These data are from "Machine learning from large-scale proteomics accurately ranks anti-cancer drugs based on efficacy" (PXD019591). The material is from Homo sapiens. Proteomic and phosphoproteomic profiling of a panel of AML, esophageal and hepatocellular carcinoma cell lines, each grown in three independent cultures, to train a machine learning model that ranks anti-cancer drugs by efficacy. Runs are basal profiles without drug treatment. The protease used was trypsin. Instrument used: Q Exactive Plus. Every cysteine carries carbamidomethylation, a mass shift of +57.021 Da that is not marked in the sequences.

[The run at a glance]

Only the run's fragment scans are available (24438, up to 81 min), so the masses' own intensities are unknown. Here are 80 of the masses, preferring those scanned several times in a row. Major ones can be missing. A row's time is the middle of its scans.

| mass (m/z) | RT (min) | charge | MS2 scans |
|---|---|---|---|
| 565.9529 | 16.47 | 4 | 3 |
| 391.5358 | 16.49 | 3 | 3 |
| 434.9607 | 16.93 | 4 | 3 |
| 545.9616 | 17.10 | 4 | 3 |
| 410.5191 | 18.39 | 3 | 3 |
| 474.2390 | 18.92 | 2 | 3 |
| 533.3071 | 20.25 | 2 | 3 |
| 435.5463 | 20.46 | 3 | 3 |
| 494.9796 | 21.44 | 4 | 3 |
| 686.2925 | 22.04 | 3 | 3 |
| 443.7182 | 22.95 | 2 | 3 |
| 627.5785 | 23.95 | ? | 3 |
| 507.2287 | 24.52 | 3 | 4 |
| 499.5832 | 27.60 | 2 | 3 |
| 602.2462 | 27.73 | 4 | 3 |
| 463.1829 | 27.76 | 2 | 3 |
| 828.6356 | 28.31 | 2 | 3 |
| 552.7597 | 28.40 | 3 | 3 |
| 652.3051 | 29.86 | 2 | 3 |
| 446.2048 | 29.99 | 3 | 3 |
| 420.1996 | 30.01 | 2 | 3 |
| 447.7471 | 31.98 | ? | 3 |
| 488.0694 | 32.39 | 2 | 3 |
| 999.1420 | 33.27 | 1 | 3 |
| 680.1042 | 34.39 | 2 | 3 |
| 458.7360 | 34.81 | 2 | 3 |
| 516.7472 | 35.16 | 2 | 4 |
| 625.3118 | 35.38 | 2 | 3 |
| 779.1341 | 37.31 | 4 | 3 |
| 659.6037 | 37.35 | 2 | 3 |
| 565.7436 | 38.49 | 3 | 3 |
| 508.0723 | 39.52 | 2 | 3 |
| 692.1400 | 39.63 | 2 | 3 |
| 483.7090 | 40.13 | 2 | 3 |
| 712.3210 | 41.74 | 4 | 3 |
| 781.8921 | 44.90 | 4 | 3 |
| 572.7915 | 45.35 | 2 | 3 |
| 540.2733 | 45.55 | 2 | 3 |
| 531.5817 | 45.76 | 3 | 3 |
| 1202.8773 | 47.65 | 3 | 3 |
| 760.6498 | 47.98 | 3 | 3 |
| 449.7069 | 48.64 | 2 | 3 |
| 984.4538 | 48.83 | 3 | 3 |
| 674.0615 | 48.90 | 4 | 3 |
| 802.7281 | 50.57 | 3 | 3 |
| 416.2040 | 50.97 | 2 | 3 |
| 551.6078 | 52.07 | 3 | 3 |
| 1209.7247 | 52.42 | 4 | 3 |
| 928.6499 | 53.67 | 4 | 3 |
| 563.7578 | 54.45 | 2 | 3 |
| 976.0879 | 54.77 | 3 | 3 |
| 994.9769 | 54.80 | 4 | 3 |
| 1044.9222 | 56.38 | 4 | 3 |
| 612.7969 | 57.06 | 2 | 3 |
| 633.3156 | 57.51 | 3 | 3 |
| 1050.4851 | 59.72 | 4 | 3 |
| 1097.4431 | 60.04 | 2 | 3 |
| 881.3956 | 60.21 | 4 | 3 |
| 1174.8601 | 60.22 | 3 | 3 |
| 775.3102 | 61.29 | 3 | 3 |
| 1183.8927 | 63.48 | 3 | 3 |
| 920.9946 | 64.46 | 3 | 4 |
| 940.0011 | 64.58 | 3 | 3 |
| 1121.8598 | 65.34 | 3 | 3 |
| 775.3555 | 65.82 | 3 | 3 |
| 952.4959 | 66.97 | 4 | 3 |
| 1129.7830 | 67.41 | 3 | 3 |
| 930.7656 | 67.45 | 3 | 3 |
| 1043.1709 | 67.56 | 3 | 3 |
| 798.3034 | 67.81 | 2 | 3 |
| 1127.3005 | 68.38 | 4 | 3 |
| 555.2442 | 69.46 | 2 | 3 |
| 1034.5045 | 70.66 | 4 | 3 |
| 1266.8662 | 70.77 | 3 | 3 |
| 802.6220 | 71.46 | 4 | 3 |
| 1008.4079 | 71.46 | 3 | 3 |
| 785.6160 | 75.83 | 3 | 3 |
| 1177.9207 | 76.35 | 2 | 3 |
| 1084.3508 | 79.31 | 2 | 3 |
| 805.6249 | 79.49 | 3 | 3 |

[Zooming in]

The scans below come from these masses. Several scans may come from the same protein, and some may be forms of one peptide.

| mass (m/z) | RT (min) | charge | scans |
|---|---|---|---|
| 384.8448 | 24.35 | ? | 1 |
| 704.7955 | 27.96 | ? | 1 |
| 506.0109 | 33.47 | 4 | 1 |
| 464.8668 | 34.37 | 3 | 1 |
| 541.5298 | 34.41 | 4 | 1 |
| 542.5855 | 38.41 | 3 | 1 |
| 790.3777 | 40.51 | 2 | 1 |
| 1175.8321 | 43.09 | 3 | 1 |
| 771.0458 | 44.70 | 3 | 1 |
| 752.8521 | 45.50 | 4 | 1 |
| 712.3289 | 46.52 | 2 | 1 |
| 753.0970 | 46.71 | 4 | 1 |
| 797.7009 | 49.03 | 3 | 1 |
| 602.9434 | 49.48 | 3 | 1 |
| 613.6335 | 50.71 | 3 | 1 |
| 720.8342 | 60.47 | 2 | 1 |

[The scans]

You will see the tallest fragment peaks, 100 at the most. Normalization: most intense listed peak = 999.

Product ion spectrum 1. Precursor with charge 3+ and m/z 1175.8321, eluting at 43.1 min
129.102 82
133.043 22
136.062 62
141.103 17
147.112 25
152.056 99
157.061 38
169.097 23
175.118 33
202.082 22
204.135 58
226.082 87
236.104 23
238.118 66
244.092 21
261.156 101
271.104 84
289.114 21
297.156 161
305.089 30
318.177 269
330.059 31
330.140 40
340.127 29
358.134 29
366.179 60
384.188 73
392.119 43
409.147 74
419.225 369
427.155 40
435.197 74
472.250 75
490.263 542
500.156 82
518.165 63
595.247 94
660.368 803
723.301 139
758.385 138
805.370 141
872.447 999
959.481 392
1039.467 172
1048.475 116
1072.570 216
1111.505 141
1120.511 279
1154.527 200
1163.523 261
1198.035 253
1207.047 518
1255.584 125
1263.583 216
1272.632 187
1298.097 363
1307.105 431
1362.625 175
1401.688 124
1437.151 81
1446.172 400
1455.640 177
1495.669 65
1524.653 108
Ranking: {"GGSSCSPAQS[Phospho]LSSGSGSGGGGGHQEAELSPDGIATGGGK": 0.40, "GGSSCSPAQSLS[Phospho]SGSGSGGGGGHQEAELSPDGIATGGGK": 0.15, "GGSSCSPAQSLSS[Phospho]GSGSGGGGGHQEAELSPDGIATGGGK": 0.10, "GGSSCS[Phospho]PAQSLSSGSGSGGGGGHQEAELSPDGIATGGGK": 0.10}
The site of the modification is ambiguous.
Protein: PR domain zinc finger protein 8 (PRDM8, Q9NQV8), if the peptide is right
Fragment annotation for the first candidate: y10 at 872.447; y8 at 660.368; y6 at 490.263; y11 at 959.481; y5 at 419.225; y26 2+ at 1120.511; y4 at 318.177; y12 at 1072.570; y14 at 1272.632; y31-H3PO4 2+ at 1362.625; int. PAQ at 297.156; y26-H2O 2+ at 1111.505; y29-NH3 2+ at 1255.584; y15 at 1401.688; y3 at 261.156; b4-H2O at 271.104; y1-H2O at 129.102; y6-H2O at 472.250; int. QS[Phospho]L at 409.147; int. SPAQ at 384.188; y33 2+ at 1495.669; b6-H2O at 518.165; y2 at 204.135; y1 at 147.112; int. PA at 169.097; imm(C(cam)) at 133.043; b3 at 202.082; b4 at 289.114; int. PA-CO at 141.103

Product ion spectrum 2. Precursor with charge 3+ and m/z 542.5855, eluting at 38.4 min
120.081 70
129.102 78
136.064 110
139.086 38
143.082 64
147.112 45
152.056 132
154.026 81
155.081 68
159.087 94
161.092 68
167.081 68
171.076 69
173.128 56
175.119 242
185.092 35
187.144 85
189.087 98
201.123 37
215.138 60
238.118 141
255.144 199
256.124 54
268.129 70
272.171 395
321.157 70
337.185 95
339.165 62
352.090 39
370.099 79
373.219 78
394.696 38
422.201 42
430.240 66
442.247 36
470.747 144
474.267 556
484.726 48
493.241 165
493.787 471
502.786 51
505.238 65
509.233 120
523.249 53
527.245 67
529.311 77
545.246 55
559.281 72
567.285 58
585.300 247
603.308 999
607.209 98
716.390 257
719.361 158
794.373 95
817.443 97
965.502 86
Ranking: {"STT[Phospho]PGTPSTIETTPR": 0.70, "S[Phospho]TTPGTPSTIETTPR": 0.15, "STTPGT[Phospho]PSTIETTPR": 0.05, "ST[Phospho]TPGTPSTIETTPR": 0.05}
The site of the modification is ambiguous.
Protein: Protein CBFA2T1 (RUNX1T1, Q06455)
Fragment annotation for the first candidate: y5 at 603.308; y4 at 474.267; y2 at 272.171; y6 at 716.390; y5-H2O at 585.300; y1 at 175.119; y2-NH3 at 255.144; b2 at 189.087; b6-H2O at 607.209; y7 at 817.443; int. TI-CO at 187.144; b3 at 370.099; y3 at 373.219; b2-H2O at 171.076; int. PG at 155.081; int. PS-H2O at 167.081; a2 at 161.092; b6-H3PO4 at 527.245; int. TI at 215.138; b3-H2O at 352.090; int. PS at 185.092

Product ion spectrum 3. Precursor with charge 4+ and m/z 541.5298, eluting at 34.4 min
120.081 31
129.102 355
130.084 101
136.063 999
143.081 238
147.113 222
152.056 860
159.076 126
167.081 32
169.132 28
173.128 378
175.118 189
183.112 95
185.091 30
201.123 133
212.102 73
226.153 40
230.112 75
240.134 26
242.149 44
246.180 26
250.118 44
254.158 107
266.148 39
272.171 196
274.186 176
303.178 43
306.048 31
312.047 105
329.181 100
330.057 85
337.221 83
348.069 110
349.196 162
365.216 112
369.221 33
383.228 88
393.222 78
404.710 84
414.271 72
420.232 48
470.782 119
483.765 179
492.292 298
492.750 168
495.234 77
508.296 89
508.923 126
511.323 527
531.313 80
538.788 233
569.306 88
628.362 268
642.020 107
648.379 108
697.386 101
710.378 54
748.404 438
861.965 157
Ranking: {"AASLQVPRPS[Phospho]PGHHHPPAVK": 0.99}
Protein: Regulator of hemoglobinization and erythroid cell expansion protein (RHEX, Q6ZWK4)
Fragment annotation: y5 at 511.323; y14-H3PO4 2+ at 748.404; y1-H2O at 129.102; b2 at 143.081; y10 2+ at 538.788; y1 at 147.113; y16-H3PO4 2+ at 861.965; int. PPAV at 365.216; y6 at 648.379; y1-NH3 at 130.084; int. SLQ at 329.181; y7 2+ at 393.222; b3 at 230.112; b3-H2O at 212.102; y4 at 414.271; int. PPA at 266.148; y2 at 246.180

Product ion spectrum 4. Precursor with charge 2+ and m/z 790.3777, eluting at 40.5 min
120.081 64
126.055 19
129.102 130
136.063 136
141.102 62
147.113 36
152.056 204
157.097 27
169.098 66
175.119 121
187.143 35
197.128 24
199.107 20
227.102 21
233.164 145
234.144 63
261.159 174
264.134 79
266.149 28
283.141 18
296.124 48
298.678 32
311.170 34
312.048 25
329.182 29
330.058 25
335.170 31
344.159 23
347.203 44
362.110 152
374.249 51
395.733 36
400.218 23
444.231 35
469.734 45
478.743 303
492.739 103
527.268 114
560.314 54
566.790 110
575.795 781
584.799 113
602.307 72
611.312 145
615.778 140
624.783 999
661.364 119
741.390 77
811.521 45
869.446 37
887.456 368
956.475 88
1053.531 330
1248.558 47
Ranking: {"LFAPPS[Phospho]PETGEAKR": 0.99}
Protein: PR domain zinc finger protein 8 (PRDM8, Q9NQV8)
Fragment annotation: y11 2+ at 624.783; y11-H3PO4 2+ at 575.795; y8 at 887.456; y10-H3PO4 at 1053.531; y9-H3PO4 2+ at 478.743; b2 at 261.159; int. PPS[Phospho] at 362.110; y12-H3PO4 2+ at 611.312; a2 at 233.164; y11-H2O 2+ at 615.778; y1 at 175.119; y6 at 661.364; y10-H3PO4 2+ at 527.268; y9-H3PO4 at 956.475; parent-H3PO4 2+ at 741.390; int. AP at 169.098; imm(F) at 120.081; int. AP-CO at 141.102; y5 at 560.314; y3 at 374.249; y11 at 1248.558; y8-H2O at 869.446; y8 2+ at 444.231; int. EAK-H2O at 311.170; int. EAK at 329.182; int. APP at 266.149; int. PE at 227.102; int. PE-CO at 199.107

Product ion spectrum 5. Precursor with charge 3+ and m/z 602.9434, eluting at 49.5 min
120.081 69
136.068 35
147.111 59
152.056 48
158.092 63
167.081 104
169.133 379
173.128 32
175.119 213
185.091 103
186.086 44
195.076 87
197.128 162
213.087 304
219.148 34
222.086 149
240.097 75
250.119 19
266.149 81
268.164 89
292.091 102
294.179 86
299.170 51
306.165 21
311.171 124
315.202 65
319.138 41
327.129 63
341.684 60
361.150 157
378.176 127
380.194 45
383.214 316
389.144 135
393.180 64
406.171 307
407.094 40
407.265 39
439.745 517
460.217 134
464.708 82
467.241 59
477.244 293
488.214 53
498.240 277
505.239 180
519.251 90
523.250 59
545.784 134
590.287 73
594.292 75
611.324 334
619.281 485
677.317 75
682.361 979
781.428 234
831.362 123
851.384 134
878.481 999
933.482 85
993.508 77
Ranking: {"[Gln->pyro-Glu]-QQS[Phospho]PVNPDPVALDAHR": 0.99}
Protein: Protein CBFA2T1 (RUNX1T1, Q06455)
Fragment annotation: y8 at 878.481; y6 at 682.361; y8 2+ at 439.745; b6-H3PO4 at 619.281; int. PV-CO at 169.133; y5 at 611.324; y3 at 383.214; b4-H3PO4 at 406.171; int. PD at 213.087; y4 at 498.240; y7 at 781.428; y1 at 175.119; b5-H3PO4 at 505.239; int. PV at 197.128; b2-H2O at 222.086; y10 2+ at 545.784; int. PVN at 311.171; b8-H3PO4 at 831.362; int. PD-CO at 185.091; int. PVA at 268.164; y9 at 993.508; b2 at 240.097; y5-NH3 at 594.292; int. NPD at 327.129; y1-NH3 at 158.092; y6 2+ at 341.684; int. PVNPD at 523.250; b3 at 407.094; y5 2+ at 306.165

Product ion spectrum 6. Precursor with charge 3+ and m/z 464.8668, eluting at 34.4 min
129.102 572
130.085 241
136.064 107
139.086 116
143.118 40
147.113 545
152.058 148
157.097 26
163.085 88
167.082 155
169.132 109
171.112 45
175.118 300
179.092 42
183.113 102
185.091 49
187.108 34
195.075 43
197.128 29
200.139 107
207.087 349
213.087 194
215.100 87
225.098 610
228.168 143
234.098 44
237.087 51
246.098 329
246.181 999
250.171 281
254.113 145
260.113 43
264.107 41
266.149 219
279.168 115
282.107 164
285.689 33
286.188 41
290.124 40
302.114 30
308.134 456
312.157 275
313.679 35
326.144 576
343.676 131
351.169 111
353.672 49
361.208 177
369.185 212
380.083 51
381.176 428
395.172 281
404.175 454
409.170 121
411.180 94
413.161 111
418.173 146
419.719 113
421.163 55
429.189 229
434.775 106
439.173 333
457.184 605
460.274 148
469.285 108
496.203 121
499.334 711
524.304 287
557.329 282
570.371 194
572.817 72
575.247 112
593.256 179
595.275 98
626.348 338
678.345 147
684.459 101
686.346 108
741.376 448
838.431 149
Ranking: {"HSTMPDS[Phospho]PVDVK": 0.99}
Protein: Protein CBFA2T1 (RUNX1T1, Q06455)
Fragment annotation: y2 at 246.181; b2 at 225.098; b4 at 457.184; b3 at 326.144; y1-H2O at 129.102; y1 at 147.113; b3-H2O at 308.134; y7-H3PO4 at 741.376; b2-H2O at 207.087; y6-H3PO4 at 626.348; b4-H2O at 439.173; y5 at 557.329; int. PVD at 312.157; y1-NH3 at 130.085; a4 at 429.189; int. PD at 213.087; y3 at 361.208; y8-H3PO4 at 838.431; y4 at 460.274; b8-H3PO4 2+ at 418.173; y2-H2O at 228.168; y5 2+ at 279.168; y8-H3PO4 2+ at 419.719; int. PV-CO at 169.132; y7-H2O 2+ at 411.180; int. VD at 215.100; int. PDS[Phospho] at 380.083; int. PD-CO at 185.091; y6-H3PO4 2+ at 313.679; int. VD-CO at 187.108; int. PV at 197.128

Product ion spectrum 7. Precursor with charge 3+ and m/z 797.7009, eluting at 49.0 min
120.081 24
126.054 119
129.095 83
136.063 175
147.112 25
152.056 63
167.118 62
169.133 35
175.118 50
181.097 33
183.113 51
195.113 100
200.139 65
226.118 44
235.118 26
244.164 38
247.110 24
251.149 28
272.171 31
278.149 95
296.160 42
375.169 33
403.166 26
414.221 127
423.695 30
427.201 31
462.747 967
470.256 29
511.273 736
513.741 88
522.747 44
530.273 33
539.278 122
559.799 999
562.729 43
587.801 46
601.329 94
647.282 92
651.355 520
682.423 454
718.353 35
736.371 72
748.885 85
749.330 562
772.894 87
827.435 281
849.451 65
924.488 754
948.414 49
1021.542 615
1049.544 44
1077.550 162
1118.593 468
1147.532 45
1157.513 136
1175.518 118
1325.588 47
Ranking: {"T[Phospho]QSRLT[Phospho]PPTMPPPPTTQGAPR": 0.55, "TQS[Phospho]RLT[Phospho]PPTMPPPPTTQGAPR": 0.15, "T[Phospho]QS[Phospho]RLTPPTMPPPPTTQGAPR": 0.15}
The site of the modification is ambiguous.
Protein: Protein CBFA2T1 (RUNX1T1, Q06455)
Fragment annotation for the first candidate: y11 2+ at 559.799; y9 2+ at 462.747; y9 at 924.488; y10 2+ at 511.273; y10 at 1021.542; b6-H3PO4 at 749.330; y11 at 1118.593; y8 at 827.435; y8 2+ at 414.221; b10-H3PO4 at 1175.518; int. PP at 195.113; int. PPT-H2O at 278.149; y15 2+ at 772.894; int. PP-CO at 167.118; y1 at 175.118; b9-H3PO4 2+ at 522.747; int. GAP at 226.118; b9-H2O 2+ at 562.729; int. PPT at 296.160; b6-H3PO4 2+ at 375.169; int. PPTM at 427.201; y2 at 272.171; b7-H3PO4 2+ at 423.695

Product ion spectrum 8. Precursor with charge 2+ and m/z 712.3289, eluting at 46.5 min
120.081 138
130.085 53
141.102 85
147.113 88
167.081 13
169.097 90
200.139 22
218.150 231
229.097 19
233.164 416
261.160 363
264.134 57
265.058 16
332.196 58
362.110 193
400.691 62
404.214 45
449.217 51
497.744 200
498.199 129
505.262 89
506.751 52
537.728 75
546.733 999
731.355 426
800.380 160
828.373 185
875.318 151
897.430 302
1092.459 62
Against scan 4, this peptide measures about 156.10 Da lighter. Recurring here: that scan's b2. Moved by the same mass: scan 4's y3 to 218.150 (y2 here), y5 to 404.214 (y4 here), y6 to 505.262 (y5 here), y8 to 731.355 (y7 here), y11 to 1092.459 (y10 here).
Ranking: {"LFAPPS[Phospho]PETGEAK": 0.99}
Protein: PR domain zinc finger protein 8 (PRDM8, Q9NQV8)
Fragment annotation: y10 2+ at 546.733; y7 at 731.355; a2 at 233.164; b2 at 261.160; y9-H3PO4 at 897.430; y2 at 218.150; y10-H3PO4 2+ at 497.744; int. PPS[Phospho] at 362.110; y8-H3PO4 at 800.380; imm(F) at 120.081; int. AP at 169.097; y5 at 505.262; y1 at 147.113; int. AP-CO at 141.102; y10-H2O 2+ at 537.728; y8-H3PO4 2+ at 400.691; y10 at 1092.459; b3 at 332.196; y1-NH3 at 130.085; y9-H3PO4 2+ at 449.217; y4 at 404.214; y2-H2O at 200.139; int. PS[Phospho] at 265.058

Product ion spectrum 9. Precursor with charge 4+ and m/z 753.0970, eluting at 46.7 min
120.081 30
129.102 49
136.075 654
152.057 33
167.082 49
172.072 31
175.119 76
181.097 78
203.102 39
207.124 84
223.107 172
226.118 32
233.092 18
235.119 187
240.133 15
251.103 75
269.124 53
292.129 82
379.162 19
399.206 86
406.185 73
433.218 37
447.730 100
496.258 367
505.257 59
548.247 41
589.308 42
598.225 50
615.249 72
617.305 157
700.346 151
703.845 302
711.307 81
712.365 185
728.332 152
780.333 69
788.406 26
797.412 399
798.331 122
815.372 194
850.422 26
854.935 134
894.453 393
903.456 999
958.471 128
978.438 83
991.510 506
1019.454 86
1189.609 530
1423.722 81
Ranking: {"YSPNNGLS[Phospho]YQPN[Deamidated]GLPHPTPPPPQHYR": 0.90}
Protein: Protein CBFA2T1 (RUNX1T1, Q06455)
Fragment annotation: y16 2+ at 903.456; imm(Y) at 136.075; y10 at 1189.609; y8 at 991.510; y6 at 797.412; y7 at 894.453; y8 2+ at 496.258; y12-NH3 2+ at 703.845; b8-H3PO4 at 815.372; int. PH at 235.119; y12 2+ at 712.365; a2 at 223.107; int. PN[Deamidated]GLPH at 617.305; b7-H2O at 728.332; y5 at 700.346; y15 2+ at 854.935; y7 2+ at 447.730; y6 2+ at 399.206; int. PH-CO at 207.124; b9-H3PO4 at 978.438; int. YQ at 292.129; y12 at 1423.722; y1 at 175.119; b2 at 251.103; b6-H2O at 615.249; int. PHPT at 433.218; int. QP at 226.118; int. NG at 172.072; y14-H2O 2+ at 788.406; b2-H2O at 233.092

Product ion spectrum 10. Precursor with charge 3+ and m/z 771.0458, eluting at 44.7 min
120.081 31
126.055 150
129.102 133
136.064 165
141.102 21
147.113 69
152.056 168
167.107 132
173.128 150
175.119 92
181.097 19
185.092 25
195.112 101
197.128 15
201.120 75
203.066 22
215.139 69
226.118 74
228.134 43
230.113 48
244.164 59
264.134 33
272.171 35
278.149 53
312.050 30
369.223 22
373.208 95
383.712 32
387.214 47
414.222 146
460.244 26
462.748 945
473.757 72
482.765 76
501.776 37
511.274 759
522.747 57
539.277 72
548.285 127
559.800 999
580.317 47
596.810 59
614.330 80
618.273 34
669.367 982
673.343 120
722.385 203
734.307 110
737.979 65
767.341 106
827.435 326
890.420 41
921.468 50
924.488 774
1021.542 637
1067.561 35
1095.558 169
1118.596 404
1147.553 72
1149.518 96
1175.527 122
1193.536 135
Ranking: {"TQSRLT[Phospho]PPTMPPPPTTQGAPR": 0.65, "TQS[Phospho]RLTPPTMPPPPTTQGAPR": 0.25, "T[Phospho]QSRLTPPTMPPPPTTQGAPR": 0.05}
The site of the modification is ambiguous.
Protein: Protein CBFA2T1 (RUNX1T1, Q06455)
Fragment annotation for the first candidate: y11 2+ at 559.800; b6-H3PO4 at 669.367; y9 2+ at 462.748; y9 at 924.488; y10 2+ at 511.274; y10 at 1021.542; y11 at 1118.596; y8 at 827.435; b10-H3PO4 at 1095.558; y8 2+ at 414.222; b10 at 1193.536; b10-H3PO4 2+ at 548.285; b10-H2O at 1175.527; b6 at 767.341; int. PP at 195.112; y1 at 175.119; b9-H3PO4 2+ at 482.765; int. GAP at 226.118; b11-H3PO4 2+ at 596.810; b9-H2O 2+ at 522.747; b2 at 230.113; y2 at 272.171; b7-H3PO4 2+ at 383.712

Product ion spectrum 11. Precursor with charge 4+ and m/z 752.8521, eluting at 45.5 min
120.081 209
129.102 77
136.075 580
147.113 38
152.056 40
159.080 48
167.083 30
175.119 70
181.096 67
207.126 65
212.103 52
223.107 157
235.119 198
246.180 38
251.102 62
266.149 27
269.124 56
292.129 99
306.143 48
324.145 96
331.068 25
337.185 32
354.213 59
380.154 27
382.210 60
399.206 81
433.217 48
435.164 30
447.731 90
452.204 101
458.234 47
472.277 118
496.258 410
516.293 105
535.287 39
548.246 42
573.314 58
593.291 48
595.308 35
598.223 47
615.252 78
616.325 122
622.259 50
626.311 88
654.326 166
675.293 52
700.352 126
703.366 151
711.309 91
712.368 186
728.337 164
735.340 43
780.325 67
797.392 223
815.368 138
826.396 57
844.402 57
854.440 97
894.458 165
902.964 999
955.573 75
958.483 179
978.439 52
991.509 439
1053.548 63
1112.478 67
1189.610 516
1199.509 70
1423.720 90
Relative to scan 9, the neutral mass is about 0.98 Da lighter. Shared peaks include scan 9's y6 2+, y7, y7 2+, y8, y8 2+, y10, y12 and y12 2+. Moved by the same mass, divided by the ion's charge: scan 9's y15 2+ to 854.440, y16 2+ to 902.964.
Ranking: {"YS[Phospho]PNNGLSYQPNGLPHPTPPPPQHYR": 0.90}
Protein: Protein CBFA2T1 (RUNX1T1, Q06455)
Fragment annotation: y16 2+ at 902.964; imm(Y) at 136.075; y10 at 1189.610; y8 at 991.509; y8 2+ at 496.258; int. PH at 235.119; y12 2+ at 712.368; y17-NH3 2+ at 958.483; y7 at 894.458; b7-H3PO4 at 728.337; int. SY-CO at 223.107; b8-H3PO4 at 815.368; y5 at 700.352; int. YQ at 292.129; y15 2+ at 854.440; y7 2+ at 447.731; y12 at 1423.720; y6 2+ at 399.206; b6-H3PO4 at 615.252; y1 at 175.119; int. PH-CO at 207.126; int. SY at 251.102; int. PNGL at 382.210; int. PNG at 269.124; b9-H3PO4 at 978.439; int. PN at 212.103; int. PHPT at 433.217; y10 2+ at 595.308; b2 at 331.068

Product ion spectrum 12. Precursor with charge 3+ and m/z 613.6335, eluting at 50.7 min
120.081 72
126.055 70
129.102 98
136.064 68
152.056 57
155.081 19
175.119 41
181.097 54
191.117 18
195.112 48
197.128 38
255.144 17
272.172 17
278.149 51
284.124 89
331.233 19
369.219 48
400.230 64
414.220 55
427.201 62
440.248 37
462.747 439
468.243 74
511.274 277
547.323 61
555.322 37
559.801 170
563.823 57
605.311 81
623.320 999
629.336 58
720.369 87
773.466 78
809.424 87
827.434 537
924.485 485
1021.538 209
Ranking: {"LT[Phospho]PPTMPPPPTTQGAPR": 0.70, "LTPPT[Phospho]MPPPPTTQGAPR": 0.25}
The site of the modification is ambiguous.
Protein: Protein CBFA2T1 (RUNX1T1, Q06455)
Fragment annotation for the first candidate: b6-H3PO4 at 623.320; y8 at 827.434; y9 at 924.485; y9 2+ at 462.747; y10 2+ at 511.274; y10 at 1021.538; y11 2+ at 559.801; y8-H2O at 809.424; b7-H3PO4 at 720.369; y4 at 400.230; int. PPTM at 427.201; y6 at 629.336; y8 2+ at 414.220; int. PP at 195.112; y1 at 175.119; b2-H3PO4 at 197.128; y2-NH3 at 255.144; y2 at 272.172

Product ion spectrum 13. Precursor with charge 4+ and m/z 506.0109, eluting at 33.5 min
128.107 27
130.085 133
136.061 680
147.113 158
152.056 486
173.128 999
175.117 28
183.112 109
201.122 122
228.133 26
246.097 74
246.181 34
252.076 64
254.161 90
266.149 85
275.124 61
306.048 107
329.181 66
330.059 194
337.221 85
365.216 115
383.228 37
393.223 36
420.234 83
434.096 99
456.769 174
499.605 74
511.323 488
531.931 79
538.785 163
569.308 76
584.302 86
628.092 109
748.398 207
Against scan 3, the neutral mass is about 142.08 Da lighter. The peaks in common include that scan's y1, y2, y5, y7 2+ and y10 2+.
Ranking: {"SLQVPRPS[Phospho]PGHHHPPAVK": 0.90}
Protein: Regulator of hemoglobinization and erythroid cell expansion protein (RHEX, Q6ZWK4)
Fragment annotation: a2 at 173.128; y5 at 511.323; y14-H3PO4 2+ at 748.398; y10 2+ at 538.785; y1 at 147.113; y1-NH3 at 130.085; b2 at 201.122; int. PPAV at 365.216; b2-H2O at 183.112; int. PR at 254.161; int. PPA at 266.149; y14 3+ at 531.931; b3 at 329.181; int. HH at 275.124; y7 2+ at 393.223; y2 at 246.181; int. QV at 228.133

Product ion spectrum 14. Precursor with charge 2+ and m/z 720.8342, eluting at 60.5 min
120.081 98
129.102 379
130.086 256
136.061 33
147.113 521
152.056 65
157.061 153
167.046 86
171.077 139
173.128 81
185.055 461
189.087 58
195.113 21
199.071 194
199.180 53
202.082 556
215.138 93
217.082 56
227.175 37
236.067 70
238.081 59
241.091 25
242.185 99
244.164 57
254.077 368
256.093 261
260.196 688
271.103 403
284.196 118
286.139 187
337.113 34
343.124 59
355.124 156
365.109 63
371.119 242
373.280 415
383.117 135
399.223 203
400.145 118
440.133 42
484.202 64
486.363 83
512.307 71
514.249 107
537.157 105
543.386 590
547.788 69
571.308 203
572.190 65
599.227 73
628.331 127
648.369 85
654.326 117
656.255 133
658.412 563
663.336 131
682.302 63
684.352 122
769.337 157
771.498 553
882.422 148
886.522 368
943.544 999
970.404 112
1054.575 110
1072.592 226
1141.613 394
Ranking: {"SNS[Phospho]EGDLDGLILK": 0.99}
Protein: Zinc finger protein 84 (ZNF84, P51523)
Fragment annotation: y9 at 943.544; y2 at 260.196; y5 at 543.386; y6 at 658.412; b2 at 202.082; y7 at 771.498; y1 at 147.113; b2-NH3 at 185.055; y3 at 373.280; b3-H3PO4 at 271.103; y11-H3PO4 at 1141.613; y1-H2O at 129.102; y8 at 886.522; y1-NH3 at 130.086; y10 at 1072.592; int. LDGL at 399.223; y11-H3PO4 2+ at 571.308; int. GDL at 286.139; y12-H3PO4 2+ at 628.331; int. GLI at 284.196; b4-H3PO4 at 400.145; b10-H3PO4 at 970.404; y10-H2O at 1054.575; y2-H2O at 242.185; y4 at 486.363; b6-H3PO4 at 572.190; int. LI-CO at 199.180; int. LI at 227.175

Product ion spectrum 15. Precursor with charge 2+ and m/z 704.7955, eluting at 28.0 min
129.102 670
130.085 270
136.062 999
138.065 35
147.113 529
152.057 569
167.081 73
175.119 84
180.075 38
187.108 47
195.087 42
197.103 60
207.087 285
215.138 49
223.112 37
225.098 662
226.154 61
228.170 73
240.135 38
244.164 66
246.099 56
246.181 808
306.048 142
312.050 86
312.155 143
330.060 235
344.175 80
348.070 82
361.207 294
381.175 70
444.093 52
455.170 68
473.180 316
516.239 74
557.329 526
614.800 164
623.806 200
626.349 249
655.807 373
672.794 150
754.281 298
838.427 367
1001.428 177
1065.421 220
Against scan 6, this peptide measures about 16.00 Da heavier. Shared peaks include that scan's b2, y1, y2, y3 and y5. Moved by the same mass: scan 6's b4 to 473.180.
Ranking: {"HSTM[Oxidation]PDS[Phospho]PVDVK": 0.99}
Protein: Protein CBFA2T1 (RUNX1T1, Q06455)
Fragment annotation: y2 at 246.181; y1-H2O at 129.102; b2 at 225.098; y1 at 147.113; y5 at 557.329; parent-H3PO4 2+ at 655.807; y8-H3PO4 at 838.427; b4 at 473.180; b7-H3PO4 at 754.281; y3 at 361.207; b2-H2O at 207.087; y1-NH3 at 130.085; y6-H3PO4 at 626.349; b10-H3PO4 at 1065.421; parent-CH4SO 2+ at 672.794; int. PVD at 312.155; y2-H2O at 228.170; b4-H2O at 455.170; a2 at 197.103

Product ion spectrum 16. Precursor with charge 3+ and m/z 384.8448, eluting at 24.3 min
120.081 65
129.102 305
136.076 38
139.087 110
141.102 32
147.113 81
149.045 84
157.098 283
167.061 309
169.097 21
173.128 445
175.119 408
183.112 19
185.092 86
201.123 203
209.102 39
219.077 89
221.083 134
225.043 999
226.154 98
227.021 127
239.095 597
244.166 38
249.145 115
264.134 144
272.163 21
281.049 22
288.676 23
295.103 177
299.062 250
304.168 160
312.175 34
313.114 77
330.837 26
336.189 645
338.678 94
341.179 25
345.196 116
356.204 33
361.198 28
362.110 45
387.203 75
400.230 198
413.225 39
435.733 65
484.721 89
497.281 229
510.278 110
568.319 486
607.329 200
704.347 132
Ranking: {"SPPPS[Phospho]PPTHR": 0.99}
Protein: Nuclear envelope pore membrane protein POM 121 (POM121, Q96HA1)
Fragment annotation: y1 at 175.119; a2 at 157.098; y5 at 607.329; y5 2+ at 304.168; b3-H2O at 264.134; y4 at 510.278; y6-H3PO4 2+ at 338.678; y8 2+ at 484.721; b2 at 185.092; y7-H3PO4 2+ at 387.203; y8-H3PO4 2+ at 435.733; int. PPS[Phospho] at 362.110; y3 at 413.225; y2 at 312.175

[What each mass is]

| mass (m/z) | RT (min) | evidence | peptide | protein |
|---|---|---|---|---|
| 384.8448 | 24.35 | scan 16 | SPPPS[Phospho]PPTHR | POM121 |
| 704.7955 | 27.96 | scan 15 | HSTM[Oxidation]PDS[Phospho]PVDVK | RUNX1T1 |
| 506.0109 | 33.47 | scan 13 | SLQVPRPS[Phospho]PGHHHPPAVK | RHEX |
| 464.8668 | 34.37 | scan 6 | HSTMPDS[Phospho]PVDVK | RUNX1T1 |
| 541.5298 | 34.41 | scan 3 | AASLQVPRPS[Phospho]PGHHHPPAVK | RHEX |
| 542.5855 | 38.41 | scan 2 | STT[Phospho]PGTPSTIETTPR (site uncertain) | RUNX1T1 |
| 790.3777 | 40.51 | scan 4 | LFAPPS[Phospho]PETGEAKR | PRDM8 |
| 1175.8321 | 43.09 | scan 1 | GGSSCSPAQS[Phospho]LSSGSGSGGGGGHQEAELSPDGIATGGGK (only a guess) | PRDM8, if the peptide is right |
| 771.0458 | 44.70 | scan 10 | TQSRLT[Phospho]PPTMPPPPTTQGAPR (site uncertain) | RUNX1T1 |
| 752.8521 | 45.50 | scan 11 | YS[Phospho]PNNGLSYQPNGLPHPTPPPPQHYR | RUNX1T1 |
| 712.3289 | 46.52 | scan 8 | LFAPPS[Phospho]PETGEAK | PRDM8 |
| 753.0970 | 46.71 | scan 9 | YSPNNGLS[Phospho]YQPN[Deamidated]GLPHPTPPPPQHYR | RUNX1T1 |
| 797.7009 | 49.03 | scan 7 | T[Phospho]QSRLT[Phospho]PPTMPPPPTTQGAPR (site uncertain) | RUNX1T1 |
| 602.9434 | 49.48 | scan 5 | [Gln->pyro-Glu]-QQS[Phospho]PVNPDPVALDAHR | RUNX1T1 |
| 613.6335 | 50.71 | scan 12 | LT[Phospho]PPTMPPPPTTQGAPR (site uncertain) | RUNX1T1 |
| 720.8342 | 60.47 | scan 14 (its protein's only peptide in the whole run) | SNS[Phospho]EGDLDGLILK | ZNF84 (rests on one peptide) |

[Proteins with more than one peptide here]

- Scans 2, 5, 6, 7, 9, 10, 11, 12 and 15: 6 peptides of Protein CBFA2T1 (RUNX1T1, Q06455). These scans cover residues 35-67, 276-301, 415-430 and 590-604 of its 604 residues.
- Scans 3 and 13: 2 peptides of Regulator of hemoglobinization and erythroid cell expansion protein (RHEX, Q6ZWK4). These scans cover residues 47-66 of its 172 residues.
- Scans 4 and 8: 2 peptides of PR domain zinc finger protein 8 (PRDM8, Q9NQV8). These scans cover residues 370-383 of its 689 residues. Scan 1 may belong here too.